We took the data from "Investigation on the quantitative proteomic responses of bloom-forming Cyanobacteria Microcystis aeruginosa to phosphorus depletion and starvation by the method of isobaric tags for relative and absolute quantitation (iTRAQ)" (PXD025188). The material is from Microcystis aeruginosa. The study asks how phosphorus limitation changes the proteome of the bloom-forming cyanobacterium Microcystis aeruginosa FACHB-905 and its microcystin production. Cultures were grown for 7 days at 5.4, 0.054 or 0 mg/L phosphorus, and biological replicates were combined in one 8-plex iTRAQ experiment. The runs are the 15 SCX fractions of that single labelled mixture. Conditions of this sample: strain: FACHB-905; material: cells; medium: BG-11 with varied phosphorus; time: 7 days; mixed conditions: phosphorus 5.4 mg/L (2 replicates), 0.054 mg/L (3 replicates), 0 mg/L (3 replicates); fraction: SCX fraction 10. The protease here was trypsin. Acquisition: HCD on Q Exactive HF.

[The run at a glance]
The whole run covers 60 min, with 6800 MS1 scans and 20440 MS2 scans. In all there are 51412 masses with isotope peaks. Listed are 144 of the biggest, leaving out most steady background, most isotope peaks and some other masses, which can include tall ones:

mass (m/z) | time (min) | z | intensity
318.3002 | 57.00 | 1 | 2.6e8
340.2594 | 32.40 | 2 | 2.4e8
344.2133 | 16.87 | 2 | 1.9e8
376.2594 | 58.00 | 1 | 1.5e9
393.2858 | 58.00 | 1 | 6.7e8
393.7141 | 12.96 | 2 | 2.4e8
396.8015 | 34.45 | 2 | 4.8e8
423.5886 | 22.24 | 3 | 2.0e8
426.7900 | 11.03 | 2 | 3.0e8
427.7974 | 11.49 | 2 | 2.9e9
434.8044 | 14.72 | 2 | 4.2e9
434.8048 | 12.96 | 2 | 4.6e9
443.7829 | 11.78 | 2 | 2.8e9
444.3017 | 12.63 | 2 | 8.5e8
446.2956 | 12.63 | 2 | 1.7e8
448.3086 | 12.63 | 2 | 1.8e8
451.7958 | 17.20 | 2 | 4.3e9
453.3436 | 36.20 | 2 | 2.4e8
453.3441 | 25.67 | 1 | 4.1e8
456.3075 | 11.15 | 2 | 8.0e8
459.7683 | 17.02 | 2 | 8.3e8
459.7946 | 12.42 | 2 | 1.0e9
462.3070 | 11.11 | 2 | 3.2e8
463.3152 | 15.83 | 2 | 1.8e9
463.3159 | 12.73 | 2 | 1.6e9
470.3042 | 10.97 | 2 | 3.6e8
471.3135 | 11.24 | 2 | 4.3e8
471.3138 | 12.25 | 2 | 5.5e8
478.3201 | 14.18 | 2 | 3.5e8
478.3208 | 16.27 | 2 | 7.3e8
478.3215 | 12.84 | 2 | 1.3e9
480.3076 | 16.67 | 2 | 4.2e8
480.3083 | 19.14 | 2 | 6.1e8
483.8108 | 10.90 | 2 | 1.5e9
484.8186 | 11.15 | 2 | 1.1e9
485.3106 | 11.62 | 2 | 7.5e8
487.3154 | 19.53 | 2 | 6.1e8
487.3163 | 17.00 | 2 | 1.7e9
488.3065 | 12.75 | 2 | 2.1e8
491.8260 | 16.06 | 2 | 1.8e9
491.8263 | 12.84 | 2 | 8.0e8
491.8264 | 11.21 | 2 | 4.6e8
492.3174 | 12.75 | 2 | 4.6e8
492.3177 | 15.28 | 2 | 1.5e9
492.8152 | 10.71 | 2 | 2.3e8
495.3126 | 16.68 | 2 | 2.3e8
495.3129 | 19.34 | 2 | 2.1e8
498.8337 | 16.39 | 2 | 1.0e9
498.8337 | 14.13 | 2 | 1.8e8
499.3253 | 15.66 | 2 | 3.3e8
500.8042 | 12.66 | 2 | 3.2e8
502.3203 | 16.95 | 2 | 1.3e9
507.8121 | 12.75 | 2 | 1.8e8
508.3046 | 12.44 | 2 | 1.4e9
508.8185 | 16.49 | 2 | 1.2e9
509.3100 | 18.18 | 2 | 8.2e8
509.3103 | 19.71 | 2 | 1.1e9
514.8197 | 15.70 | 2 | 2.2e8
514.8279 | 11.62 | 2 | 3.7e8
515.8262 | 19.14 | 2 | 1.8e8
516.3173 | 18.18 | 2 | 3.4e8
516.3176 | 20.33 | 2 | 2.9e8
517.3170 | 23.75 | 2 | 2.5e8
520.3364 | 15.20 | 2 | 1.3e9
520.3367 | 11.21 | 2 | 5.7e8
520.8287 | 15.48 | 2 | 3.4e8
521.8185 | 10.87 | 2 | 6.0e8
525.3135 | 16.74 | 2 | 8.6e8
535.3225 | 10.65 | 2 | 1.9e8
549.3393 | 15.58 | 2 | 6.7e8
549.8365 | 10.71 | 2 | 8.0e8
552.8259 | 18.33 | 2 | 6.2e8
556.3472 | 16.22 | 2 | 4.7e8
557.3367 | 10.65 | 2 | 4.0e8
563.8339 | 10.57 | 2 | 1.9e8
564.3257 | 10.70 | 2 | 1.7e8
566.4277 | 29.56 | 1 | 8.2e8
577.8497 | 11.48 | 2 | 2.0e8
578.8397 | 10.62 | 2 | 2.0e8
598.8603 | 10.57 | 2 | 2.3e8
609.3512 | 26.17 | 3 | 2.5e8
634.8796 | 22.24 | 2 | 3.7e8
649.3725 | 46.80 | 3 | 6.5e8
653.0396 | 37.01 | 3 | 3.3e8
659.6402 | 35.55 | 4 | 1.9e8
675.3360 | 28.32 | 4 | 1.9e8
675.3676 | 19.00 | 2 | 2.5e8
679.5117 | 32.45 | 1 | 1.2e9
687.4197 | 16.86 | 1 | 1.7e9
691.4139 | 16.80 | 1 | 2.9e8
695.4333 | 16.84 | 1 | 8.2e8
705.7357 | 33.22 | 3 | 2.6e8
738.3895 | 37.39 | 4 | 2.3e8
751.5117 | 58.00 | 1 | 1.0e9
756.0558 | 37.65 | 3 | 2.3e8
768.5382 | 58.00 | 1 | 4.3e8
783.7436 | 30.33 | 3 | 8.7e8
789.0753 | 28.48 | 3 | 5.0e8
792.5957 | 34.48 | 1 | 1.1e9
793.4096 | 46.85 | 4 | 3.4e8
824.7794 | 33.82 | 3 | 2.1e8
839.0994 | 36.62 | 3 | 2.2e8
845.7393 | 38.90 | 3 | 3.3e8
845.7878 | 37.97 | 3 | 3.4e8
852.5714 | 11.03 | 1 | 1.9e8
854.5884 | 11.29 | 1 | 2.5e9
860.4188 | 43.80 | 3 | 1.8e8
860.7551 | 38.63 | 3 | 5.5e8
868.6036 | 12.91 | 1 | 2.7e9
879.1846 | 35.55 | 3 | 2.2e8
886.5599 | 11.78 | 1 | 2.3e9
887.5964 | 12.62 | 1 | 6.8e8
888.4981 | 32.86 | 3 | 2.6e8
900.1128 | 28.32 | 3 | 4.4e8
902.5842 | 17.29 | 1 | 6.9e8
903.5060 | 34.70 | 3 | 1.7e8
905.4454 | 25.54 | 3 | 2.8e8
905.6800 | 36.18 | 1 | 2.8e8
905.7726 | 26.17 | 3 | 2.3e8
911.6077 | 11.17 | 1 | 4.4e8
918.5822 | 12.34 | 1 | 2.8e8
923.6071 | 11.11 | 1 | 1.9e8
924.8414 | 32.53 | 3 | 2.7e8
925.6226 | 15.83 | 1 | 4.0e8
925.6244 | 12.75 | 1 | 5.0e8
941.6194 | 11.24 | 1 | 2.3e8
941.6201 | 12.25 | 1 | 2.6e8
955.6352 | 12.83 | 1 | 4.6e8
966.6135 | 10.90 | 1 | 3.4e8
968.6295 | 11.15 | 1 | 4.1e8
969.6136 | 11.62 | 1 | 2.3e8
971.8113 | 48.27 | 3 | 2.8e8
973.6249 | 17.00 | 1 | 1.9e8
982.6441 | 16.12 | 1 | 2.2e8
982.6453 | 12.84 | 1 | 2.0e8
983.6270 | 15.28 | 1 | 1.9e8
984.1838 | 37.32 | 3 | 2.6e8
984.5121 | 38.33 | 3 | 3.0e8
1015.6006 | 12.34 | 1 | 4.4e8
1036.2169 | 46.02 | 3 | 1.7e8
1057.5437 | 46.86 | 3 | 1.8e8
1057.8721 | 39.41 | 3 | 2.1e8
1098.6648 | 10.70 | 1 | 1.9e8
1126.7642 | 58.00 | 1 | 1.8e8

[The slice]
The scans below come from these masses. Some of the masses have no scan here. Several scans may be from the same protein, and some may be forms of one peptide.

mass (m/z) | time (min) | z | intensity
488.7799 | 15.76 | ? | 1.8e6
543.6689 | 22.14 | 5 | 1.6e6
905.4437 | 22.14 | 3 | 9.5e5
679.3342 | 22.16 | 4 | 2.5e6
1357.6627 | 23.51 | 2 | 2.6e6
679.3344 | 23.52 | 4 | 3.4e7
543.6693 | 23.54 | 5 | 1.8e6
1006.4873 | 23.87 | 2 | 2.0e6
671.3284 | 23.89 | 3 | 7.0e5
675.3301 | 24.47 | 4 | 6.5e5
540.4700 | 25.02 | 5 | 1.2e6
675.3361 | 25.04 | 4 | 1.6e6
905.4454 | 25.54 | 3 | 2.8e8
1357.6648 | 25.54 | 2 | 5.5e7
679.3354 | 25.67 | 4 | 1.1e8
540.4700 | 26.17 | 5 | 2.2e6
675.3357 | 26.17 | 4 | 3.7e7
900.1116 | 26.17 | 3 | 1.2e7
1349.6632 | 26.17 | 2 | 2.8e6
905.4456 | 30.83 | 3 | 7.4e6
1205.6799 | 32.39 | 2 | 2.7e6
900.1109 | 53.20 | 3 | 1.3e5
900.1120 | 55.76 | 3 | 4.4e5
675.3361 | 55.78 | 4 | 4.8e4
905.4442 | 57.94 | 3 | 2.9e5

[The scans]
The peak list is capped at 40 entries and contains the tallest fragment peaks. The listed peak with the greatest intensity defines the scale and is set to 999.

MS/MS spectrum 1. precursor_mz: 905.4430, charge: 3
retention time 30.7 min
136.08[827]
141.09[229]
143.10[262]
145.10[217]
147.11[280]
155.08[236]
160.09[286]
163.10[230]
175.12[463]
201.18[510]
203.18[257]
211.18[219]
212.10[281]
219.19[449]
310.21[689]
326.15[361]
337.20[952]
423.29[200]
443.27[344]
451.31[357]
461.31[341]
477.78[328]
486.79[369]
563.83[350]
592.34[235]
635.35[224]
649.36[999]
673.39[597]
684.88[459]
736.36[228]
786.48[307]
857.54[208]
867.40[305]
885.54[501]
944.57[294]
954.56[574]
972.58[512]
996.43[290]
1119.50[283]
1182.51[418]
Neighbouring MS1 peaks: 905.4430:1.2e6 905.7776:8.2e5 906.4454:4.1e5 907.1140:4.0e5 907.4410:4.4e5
Suggested sequence: (itraq8)-RPDIVSPGGNAYGEEM(ox)TATC(cam)LR
P(correct): 90%
Other possibilities: none
Marked peaks: 649.36 is b10++, 337.20 is b3++, 136.08 is immonium Y, 673.39 is b3, 954.56 is b6-H2O, 972.58 is b6, 885.54 is b5, 175.12 is y1, 684.88 is b11++, 486.79 is b6++, 326.15 is int(PGGN), 563.83 is b8++, 443.27 is b5++, 461.31 is b1, 477.78 is b6-H2O++, 786.48 is b4, 1119.50 is y10-CH4SO, 212.10 is int(PGG), 155.08 is int(PG), 592.34 is b9++, 857.54 is a5

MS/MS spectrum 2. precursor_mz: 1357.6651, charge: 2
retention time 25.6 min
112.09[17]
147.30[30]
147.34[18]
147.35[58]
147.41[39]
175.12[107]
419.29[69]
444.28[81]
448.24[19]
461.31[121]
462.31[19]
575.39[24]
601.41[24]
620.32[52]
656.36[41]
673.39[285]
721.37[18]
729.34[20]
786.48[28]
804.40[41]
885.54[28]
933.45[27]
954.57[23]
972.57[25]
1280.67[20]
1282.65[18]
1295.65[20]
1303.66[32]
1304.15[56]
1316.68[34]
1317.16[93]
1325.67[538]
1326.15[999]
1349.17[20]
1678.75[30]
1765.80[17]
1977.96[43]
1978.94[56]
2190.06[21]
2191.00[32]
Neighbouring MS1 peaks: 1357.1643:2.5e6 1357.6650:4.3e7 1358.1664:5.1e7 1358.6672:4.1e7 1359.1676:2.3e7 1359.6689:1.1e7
Same neutral mass as scan 1, in a different charge state, but 5 min earlier. Recurring here: scan 1's b1, b3, b4, b5, b6 and y1.
Suggested sequence: (itraq8)-RPDIVSPGGNAYGEEM(ox)TATC(cam)LR
P(correct): 85%
Other possibilities: none
Marked peaks: 673.39 is b3, 461.31 is b1, 175.12 is y1, 620.32 is y5, 656.36 is b3-NH3, 804.40 is y7-CH4SO, 1678.75 is y16-CH4SO, 786.48 is b4, 885.54 is b5, 933.45 is y8-CH4SO, 972.57 is b6, 954.57 is b6-H2O, 1349.17 is parent-NH3++, 1280.67 is b10-NH3, 448.24 is y3, 721.37 is y6, 112.09 is immonium R-NH3

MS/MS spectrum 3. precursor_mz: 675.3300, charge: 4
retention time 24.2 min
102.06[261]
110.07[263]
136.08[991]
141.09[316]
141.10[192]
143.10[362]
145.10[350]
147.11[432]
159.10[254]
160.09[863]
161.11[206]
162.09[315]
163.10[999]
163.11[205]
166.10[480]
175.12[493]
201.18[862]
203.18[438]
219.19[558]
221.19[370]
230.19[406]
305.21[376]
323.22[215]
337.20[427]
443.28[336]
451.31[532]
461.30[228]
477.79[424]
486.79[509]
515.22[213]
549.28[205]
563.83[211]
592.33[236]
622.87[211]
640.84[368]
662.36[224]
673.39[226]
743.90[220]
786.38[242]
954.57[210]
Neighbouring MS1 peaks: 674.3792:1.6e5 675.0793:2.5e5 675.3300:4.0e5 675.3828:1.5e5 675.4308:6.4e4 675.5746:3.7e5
Against scan 1, this peptide measures about 16.02 Da lighter. The peaks in common include that scan's b1, b3, b3++, b5++, b6++, b8++, b9++ and y1.
Suggested sequence: (itraq8)-RPDIVSPGGNAYGEEMTATC(cam)LR
P(correct): 90%
Other possibilities: none
Marked peaks: 136.08 is immonium Y, 486.79 is b6++, 175.12 is y1, 337.20 is b3++, 477.79 is b6-H2O++, 640.84 is b10-NH3++, 443.28 is b5++, 102.06 is immonium E, 592.33 is b9++, 461.30 is b1, 673.39 is b3, 563.83 is b8++, 954.57 is b6-H2O, 549.28 is y4

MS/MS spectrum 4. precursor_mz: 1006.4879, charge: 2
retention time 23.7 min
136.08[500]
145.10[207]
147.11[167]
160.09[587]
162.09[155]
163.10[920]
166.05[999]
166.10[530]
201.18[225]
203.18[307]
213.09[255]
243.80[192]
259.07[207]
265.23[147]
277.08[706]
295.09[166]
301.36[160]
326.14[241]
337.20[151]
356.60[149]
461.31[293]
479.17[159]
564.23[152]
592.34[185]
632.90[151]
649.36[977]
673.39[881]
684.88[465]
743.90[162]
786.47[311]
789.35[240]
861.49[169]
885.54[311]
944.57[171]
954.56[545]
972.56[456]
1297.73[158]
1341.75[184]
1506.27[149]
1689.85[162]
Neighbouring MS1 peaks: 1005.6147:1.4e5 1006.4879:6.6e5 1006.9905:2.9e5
Compared with scan 1, this peptide measures about 702.35 Da lighter. The peaks in common include that scan's b1, b3, b4, b5, b6, b9++, b10++ and b11++.
Suggested sequence: (itraq8)-RPDIVSPGGNAYGEEM(ox)
P(correct): 99%
Other possibilities: none
Marked peaks: 166.05 is y1, 649.36 is b10++, 673.39 is b3, 277.08 is y2-H2O, 954.56 is b6-H2O, 136.08 is immonium Y, 684.88 is b11++, 972.56 is b6, 786.47 is b4, 885.54 is b5, 461.31 is b1, 213.09 is int(PD), 326.14 is int(PGGN), 592.34 is b9++, 944.57 is a6, 295.09 is y2, 479.17 is int(YGEE), 1297.73 is b10

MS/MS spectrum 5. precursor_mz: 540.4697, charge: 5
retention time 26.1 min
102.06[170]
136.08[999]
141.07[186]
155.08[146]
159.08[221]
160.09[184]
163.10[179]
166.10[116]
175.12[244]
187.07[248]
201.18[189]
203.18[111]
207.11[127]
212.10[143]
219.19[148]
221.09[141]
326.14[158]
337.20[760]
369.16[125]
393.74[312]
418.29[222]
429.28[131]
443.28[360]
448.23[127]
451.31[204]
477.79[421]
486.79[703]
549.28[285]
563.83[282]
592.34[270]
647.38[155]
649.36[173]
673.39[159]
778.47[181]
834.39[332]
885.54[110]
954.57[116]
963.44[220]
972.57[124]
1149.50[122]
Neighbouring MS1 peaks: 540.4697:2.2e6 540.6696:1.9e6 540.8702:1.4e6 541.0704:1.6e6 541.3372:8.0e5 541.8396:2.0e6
The same neutral mass as scan 3, at another charge, but 2 min later. The peaks in common include scan 3's b3, b3++, b5++, b6++, b8++, b9++, y1 and y4.
Suggested sequence: (itraq8)-RPDIVSPGGNAYGEEMTATC(cam)LR
P(correct): 90%
Other possibilities: none
Marked peaks: 136.08 is immonium Y, 337.20 is b3++, 486.79 is b6++, 477.79 is b6-H2O++, 443.28 is b5++, 834.39 is y7-H2O, 393.74 is b4++, 549.28 is y4, 563.83 is b8++, 592.34 is b9++, 187.07 is int(GE), 175.12 is y1, 159.08 is int(GE-CO), 963.44 is y8-H2O, 649.36 is b10++, 102.06 is immonium E, 673.39 is b3, 326.14 is int(PGGN), 155.08 is int(PG), 212.10 is int(PGG), 221.09 is int(YG), 448.23 is y3, 972.57 is b6, 1149.50 is y10-H2O, 954.57 is b6-H2O, 885.54 is b5

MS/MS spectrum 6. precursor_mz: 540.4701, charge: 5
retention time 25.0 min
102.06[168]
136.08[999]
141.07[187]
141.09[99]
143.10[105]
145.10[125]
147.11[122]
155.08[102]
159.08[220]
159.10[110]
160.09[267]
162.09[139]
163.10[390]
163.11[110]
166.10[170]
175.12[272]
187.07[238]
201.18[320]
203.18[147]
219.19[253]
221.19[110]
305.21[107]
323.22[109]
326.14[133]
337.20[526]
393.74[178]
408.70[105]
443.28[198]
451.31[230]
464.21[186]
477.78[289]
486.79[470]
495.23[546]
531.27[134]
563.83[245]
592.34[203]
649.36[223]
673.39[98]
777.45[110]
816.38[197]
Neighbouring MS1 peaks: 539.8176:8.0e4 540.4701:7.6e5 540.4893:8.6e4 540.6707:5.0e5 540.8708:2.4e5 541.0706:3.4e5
Same precursor as scan 5. Recurring here: that scan's b3++, b4++, b5++, b6++, b8++, b9++, b10++ and y1.
Suggested sequence: (itraq8)-RPDIVSPGGNAYGEEMTATC(cam)LR
P(correct): 90%
Other possibilities: none
Marked peaks: 136.08 is immonium Y, 337.20 is b3++, 486.79 is b6++, 477.78 is b6-H2O++, 175.12 is y1, 563.83 is b8++, 187.07 is int(GE), 649.36 is b10++, 159.08 is int(GE-CO), 592.34 is b9++, 443.28 is b5++, 393.74 is b4++, 102.06 is immonium E, 531.27 is y4-H2O, 326.14 is int(PGGN), 305.21 is whole tag, 155.08 is int(PG), 673.39 is b3

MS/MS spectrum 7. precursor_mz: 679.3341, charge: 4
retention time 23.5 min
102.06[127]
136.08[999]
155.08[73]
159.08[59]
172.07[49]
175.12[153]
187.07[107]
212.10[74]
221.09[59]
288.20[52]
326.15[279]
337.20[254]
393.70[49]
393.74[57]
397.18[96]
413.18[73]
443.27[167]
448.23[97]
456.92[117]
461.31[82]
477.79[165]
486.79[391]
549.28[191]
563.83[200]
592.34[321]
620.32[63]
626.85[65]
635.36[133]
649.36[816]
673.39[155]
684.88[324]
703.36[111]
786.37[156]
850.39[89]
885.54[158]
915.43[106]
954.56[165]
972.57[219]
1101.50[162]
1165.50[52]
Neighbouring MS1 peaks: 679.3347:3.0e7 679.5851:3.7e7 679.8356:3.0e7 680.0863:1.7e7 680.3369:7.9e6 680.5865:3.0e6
The same neutral mass as scan 1, in a different charge state, but 7 min earlier. Shared peaks include that scan's b5++, b6, b6++, b8++, b9++, b10++, b11++ and y1.
Suggested sequence: (itraq8)-RPDIVSPGGNAYGEEM(ox)TATC(cam)LR
P(correct): 99%
Other possibilities: none
Marked peaks: 136.08 is immonium Y, 649.36 is b10++, 486.79 is b6++, 684.88 is b11++, 592.34 is b9++, 326.15 is int(PGGN), 337.20 is b3++, 972.57 is b6, 563.83 is b8++, 549.28 is y4, 443.27 is b5++, 477.79 is b6-H2O++, 954.56 is b6-H2O, 885.54 is b5, 673.39 is b3, 175.12 is y1, 102.06 is immonium E, 703.36 is y6-H2O, 187.07 is int(GE), 448.23 is y3, 397.18 is int(PGGNA), 850.39 is y7-H2O, 461.31 is b1, 212.10 is int(PGG), 155.08 is int(PG), 620.32 is y5, 221.09 is int(YG), 159.08 is int(GE-CO), 393.74 is b4++, 288.20 is y2, 1165.50 is y10-H2O, 172.07 is int(GN)

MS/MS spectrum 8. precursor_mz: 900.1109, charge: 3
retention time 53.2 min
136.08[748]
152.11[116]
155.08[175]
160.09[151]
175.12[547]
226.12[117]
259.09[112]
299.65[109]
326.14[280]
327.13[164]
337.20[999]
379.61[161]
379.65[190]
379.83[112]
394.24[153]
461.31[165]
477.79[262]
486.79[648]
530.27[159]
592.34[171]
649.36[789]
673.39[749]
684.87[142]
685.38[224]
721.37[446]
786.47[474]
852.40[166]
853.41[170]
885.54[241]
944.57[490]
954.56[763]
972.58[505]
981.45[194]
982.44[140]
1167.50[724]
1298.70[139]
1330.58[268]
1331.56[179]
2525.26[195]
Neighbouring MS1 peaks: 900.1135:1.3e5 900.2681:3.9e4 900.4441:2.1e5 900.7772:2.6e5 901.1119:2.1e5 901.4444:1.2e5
The same neutral mass as scan 5, at another charge, but 27 min later. The peaks in common include scan 5's b3, b3++, b5, b6, b6++, b9++, b10++ and y1.
Suggested sequence: (itraq8)-RPDIVSPGGNAYGEEMTATC(cam)LR
P(correct): 99%
Other possibilities: none
Marked peaks: 337.20 is b3++, 649.36 is b10++, 954.56 is b6-H2O, 673.39 is b3, 136.08 is immonium Y, 1167.50 is y10, 486.79 is b6++, 175.12 is y1, 972.58 is b6, 944.57 is a6, 786.47 is b4, 721.37 is y6, 326.14 is int(PGGN), 1330.58 is y11, 477.79 is b6-H2O++, 885.54 is b5, 685.38 is b11++ M+1, 981.45 is y8, 155.08 is int(PG), 592.34 is b9++, 853.41 is y7 M+1, 852.40 is y7, 461.31 is b1, 684.87 is b11++, 259.09 is int(EE)

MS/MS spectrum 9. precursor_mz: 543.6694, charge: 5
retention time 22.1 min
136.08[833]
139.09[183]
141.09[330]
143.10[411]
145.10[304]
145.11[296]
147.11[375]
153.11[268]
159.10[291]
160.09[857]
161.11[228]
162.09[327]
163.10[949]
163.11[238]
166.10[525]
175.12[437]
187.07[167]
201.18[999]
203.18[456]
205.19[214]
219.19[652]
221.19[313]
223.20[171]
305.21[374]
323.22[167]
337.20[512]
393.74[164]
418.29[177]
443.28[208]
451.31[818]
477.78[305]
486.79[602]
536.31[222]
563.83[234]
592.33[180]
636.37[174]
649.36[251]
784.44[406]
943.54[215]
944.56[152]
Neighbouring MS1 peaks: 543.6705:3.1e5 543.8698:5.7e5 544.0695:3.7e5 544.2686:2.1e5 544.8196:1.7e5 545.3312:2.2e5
The same neutral mass as scan 7, in a different charge state. Recurring here: that scan's b3++, b4++, b5++, b6++, b8++, b9++, b10++ and y1.
Suggested sequence: (itraq8)-RPDIVSPGGNAYGEEM(ox)TATC(cam)LR
P(correct): 90%
Other possibilities: none
Marked peaks: 136.08 is immonium Y, 486.79 is b6++, 337.20 is b3++, 175.12 is y1, 477.78 is b6-H2O++, 649.36 is b10++, 563.83 is b8++, 443.28 is b5++, 592.33 is b9++, 393.74 is b4++

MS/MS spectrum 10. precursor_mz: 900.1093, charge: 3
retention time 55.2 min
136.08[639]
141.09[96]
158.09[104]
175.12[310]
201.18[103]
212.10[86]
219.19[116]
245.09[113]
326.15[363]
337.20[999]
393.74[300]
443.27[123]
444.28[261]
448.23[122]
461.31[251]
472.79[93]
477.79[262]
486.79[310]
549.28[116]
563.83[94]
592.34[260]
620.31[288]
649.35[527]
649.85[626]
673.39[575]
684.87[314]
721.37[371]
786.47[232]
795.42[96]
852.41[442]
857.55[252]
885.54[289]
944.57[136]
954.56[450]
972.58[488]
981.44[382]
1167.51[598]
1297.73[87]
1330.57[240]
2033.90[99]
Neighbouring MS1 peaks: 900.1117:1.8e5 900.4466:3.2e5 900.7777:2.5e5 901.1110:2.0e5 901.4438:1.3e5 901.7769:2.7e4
Same precursor as scan 8, but 2 min later. Shared peaks include that scan's b10++, b11++, y1, y6, y7, y8, y10 and y11.
Suggested sequence: (itraq8)-RPDIVSPGGNAYGEEMTATC(cam)LR
P(correct): 99%
Other possibilities: none
Marked peaks: 337.20 is b3++, 136.08 is immonium Y, 649.85 is b10++ M+1, 1167.51 is y10, 673.39 is b3, 649.35 is b10++, 972.58 is b6, 954.56 is b6-H2O, 852.41 is y7, 981.44 is y8, 721.37 is y6, 326.15 is int(PGGN), 684.87 is b11++, 175.12 is y1, 486.79 is b6++, 393.74 is b4++, 885.54 is b5, 620.31 is y5, 477.79 is b6-H2O++, 592.34 is b9++, 857.55 is a5, 461.31 is b1, 1330.57 is y11, 786.47 is b4, 944.57 is a6, 443.27 is b5++, 448.23 is y3, 549.28 is y4, 158.09 is y1-NH3, 563.83 is b8++, 1297.73 is b10, 212.10 is int(PGG)

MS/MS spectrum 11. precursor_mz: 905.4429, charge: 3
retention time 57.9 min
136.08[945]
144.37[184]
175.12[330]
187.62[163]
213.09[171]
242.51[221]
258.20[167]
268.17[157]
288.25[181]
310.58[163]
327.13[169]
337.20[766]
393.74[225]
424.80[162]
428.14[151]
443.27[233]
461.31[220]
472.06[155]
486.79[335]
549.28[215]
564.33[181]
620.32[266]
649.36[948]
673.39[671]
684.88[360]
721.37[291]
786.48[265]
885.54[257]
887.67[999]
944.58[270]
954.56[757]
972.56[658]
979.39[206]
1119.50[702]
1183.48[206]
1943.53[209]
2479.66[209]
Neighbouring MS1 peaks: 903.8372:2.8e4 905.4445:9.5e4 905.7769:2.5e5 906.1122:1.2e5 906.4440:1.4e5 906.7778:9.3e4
Same precursor as scan 1, but 27 min later. Shared peaks include scan 1's b4, b5, b5++, b6, b6++, b10++, b11++ and y1.
Suggested sequence: (itraq8)-RPDIVSPGGNAYGEEM(ox)TATC(cam)LR
P(correct): 99%
Other possibilities: none
Marked peaks: 649.36 is b10++, 136.08 is immonium Y, 337.20 is b3++, 954.56 is b6-H2O, 1119.50 is y10-CH4SO, 673.39 is b3, 972.56 is b6, 684.88 is b11++, 486.79 is b6++, 175.12 is y1, 721.37 is y6, 944.58 is a6, 620.32 is y5, 786.48 is b4, 885.54 is b5, 443.27 is b5++, 393.74 is b4++, 461.31 is b1, 549.28 is y4, 213.09 is int(PD)

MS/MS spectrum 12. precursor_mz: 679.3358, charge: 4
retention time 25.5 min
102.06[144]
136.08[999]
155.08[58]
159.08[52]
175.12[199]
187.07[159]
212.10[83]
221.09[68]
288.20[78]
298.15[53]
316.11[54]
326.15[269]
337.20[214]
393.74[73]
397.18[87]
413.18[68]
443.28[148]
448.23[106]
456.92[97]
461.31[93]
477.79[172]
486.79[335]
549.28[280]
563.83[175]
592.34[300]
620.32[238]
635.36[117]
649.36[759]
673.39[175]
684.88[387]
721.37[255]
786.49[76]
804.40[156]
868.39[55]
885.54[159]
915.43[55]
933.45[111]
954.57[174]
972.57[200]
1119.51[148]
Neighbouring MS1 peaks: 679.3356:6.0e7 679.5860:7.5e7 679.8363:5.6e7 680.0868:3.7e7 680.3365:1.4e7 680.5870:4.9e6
Same neutral mass as scan 2, at another charge and at about the same time. Shared peaks include that scan's b1, b3, b5, b6, y1, y3, y5 and y6.
Suggested sequence: (itraq8)-RPDIVSPGGNAYGEEM(ox)TATC(cam)LR
P(correct): 99%
Other possibilities: none
Marked peaks: 136.08 is immonium Y, 649.36 is b10++, 684.88 is b11++, 486.79 is b6++, 592.34 is b9++, 549.28 is y4, 326.15 is int(PGGN), 721.37 is y6, 620.32 is y5, 337.20 is b3++, 972.57 is b6, 175.12 is y1, 563.83 is b8++, 673.39 is b3, 954.57 is b6-H2O, 477.79 is b6-H2O++, 187.07 is int(GE), 885.54 is b5, 804.40 is y7-CH4SO, 443.28 is b5++, 1119.51 is y10-CH4SO, 102.06 is immonium E, 933.45 is y8-CH4SO, 448.23 is y3, 461.31 is b1, 397.18 is int(PGGNA), 212.10 is int(PGG), 288.20 is y2, 393.74 is b4++, 221.09 is int(YG), 155.08 is int(PG), 868.39 is y7, 316.11 is int(GEE), 159.08 is int(GE-CO)

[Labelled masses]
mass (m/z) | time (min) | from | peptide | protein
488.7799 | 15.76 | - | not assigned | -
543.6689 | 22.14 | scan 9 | (itraq8)-RPDIVSPGGNAYGEEM(ox)TATC(cam)LR | apcA
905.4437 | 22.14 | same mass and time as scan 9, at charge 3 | (itraq8)-RPDIVSPGGNAYGEEM(ox)TATC(cam)LR | apcA
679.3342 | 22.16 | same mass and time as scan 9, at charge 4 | (itraq8)-RPDIVSPGGNAYGEEM(ox)TATC(cam)LR | apcA
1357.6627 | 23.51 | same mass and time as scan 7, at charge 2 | (itraq8)-RPDIVSPGGNAYGEEM(ox)TATC(cam)LR | apcA
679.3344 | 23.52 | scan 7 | (itraq8)-RPDIVSPGGNAYGEEM(ox)TATC(cam)LR | apcA
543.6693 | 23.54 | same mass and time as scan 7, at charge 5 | (itraq8)-RPDIVSPGGNAYGEEM(ox)TATC(cam)LR | apcA
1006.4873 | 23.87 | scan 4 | (itraq8)-RPDIVSPGGNAYGEEM(ox) | apcA
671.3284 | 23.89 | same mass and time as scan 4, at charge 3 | (itraq8)-RPDIVSPGGNAYGEEM(ox) | apcA
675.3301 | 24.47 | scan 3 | (itraq8)-RPDIVSPGGNAYGEEMTATC(cam)LR | apcA
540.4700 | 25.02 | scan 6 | (itraq8)-RPDIVSPGGNAYGEEMTATC(cam)LR | apcA
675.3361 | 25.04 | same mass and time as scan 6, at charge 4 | (itraq8)-RPDIVSPGGNAYGEEMTATC(cam)LR | apcA
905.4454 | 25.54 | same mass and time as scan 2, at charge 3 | (itraq8)-RPDIVSPGGNAYGEEM(ox)TATC(cam)LR | apcA
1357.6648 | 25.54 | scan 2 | (itraq8)-RPDIVSPGGNAYGEEM(ox)TATC(cam)LR | apcA
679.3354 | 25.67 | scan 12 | (itraq8)-RPDIVSPGGNAYGEEM(ox)TATC(cam)LR | apcA
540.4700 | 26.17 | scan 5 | (itraq8)-RPDIVSPGGNAYGEEMTATC(cam)LR | apcA
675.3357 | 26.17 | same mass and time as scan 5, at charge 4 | (itraq8)-RPDIVSPGGNAYGEEMTATC(cam)LR | apcA
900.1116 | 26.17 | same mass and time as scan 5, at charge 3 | (itraq8)-RPDIVSPGGNAYGEEMTATC(cam)LR | apcA
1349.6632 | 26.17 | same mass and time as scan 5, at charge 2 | (itraq8)-RPDIVSPGGNAYGEEMTATC(cam)LR | apcA
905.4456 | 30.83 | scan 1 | (itraq8)-RPDIVSPGGNAYGEEM(ox)TATC(cam)LR | apcA
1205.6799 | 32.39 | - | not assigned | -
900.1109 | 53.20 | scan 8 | (itraq8)-RPDIVSPGGNAYGEEMTATC(cam)LR | apcA
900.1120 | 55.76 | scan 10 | (itraq8)-RPDIVSPGGNAYGEEMTATC(cam)LR | apcA
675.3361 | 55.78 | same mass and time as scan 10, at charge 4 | (itraq8)-RPDIVSPGGNAYGEEMTATC(cam)LR | apcA
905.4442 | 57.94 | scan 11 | (itraq8)-RPDIVSPGGNAYGEEM(ox)TATC(cam)LR | apcA

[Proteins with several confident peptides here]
- Scans 1, 2, 3, 4, 5, 6, 7, 8, 9, 10, 11 and 12: 2 peptides of Allophycocyanin alpha chain (apcA, B0JRU9). These scans cover residues 62-83 of its 161 residues.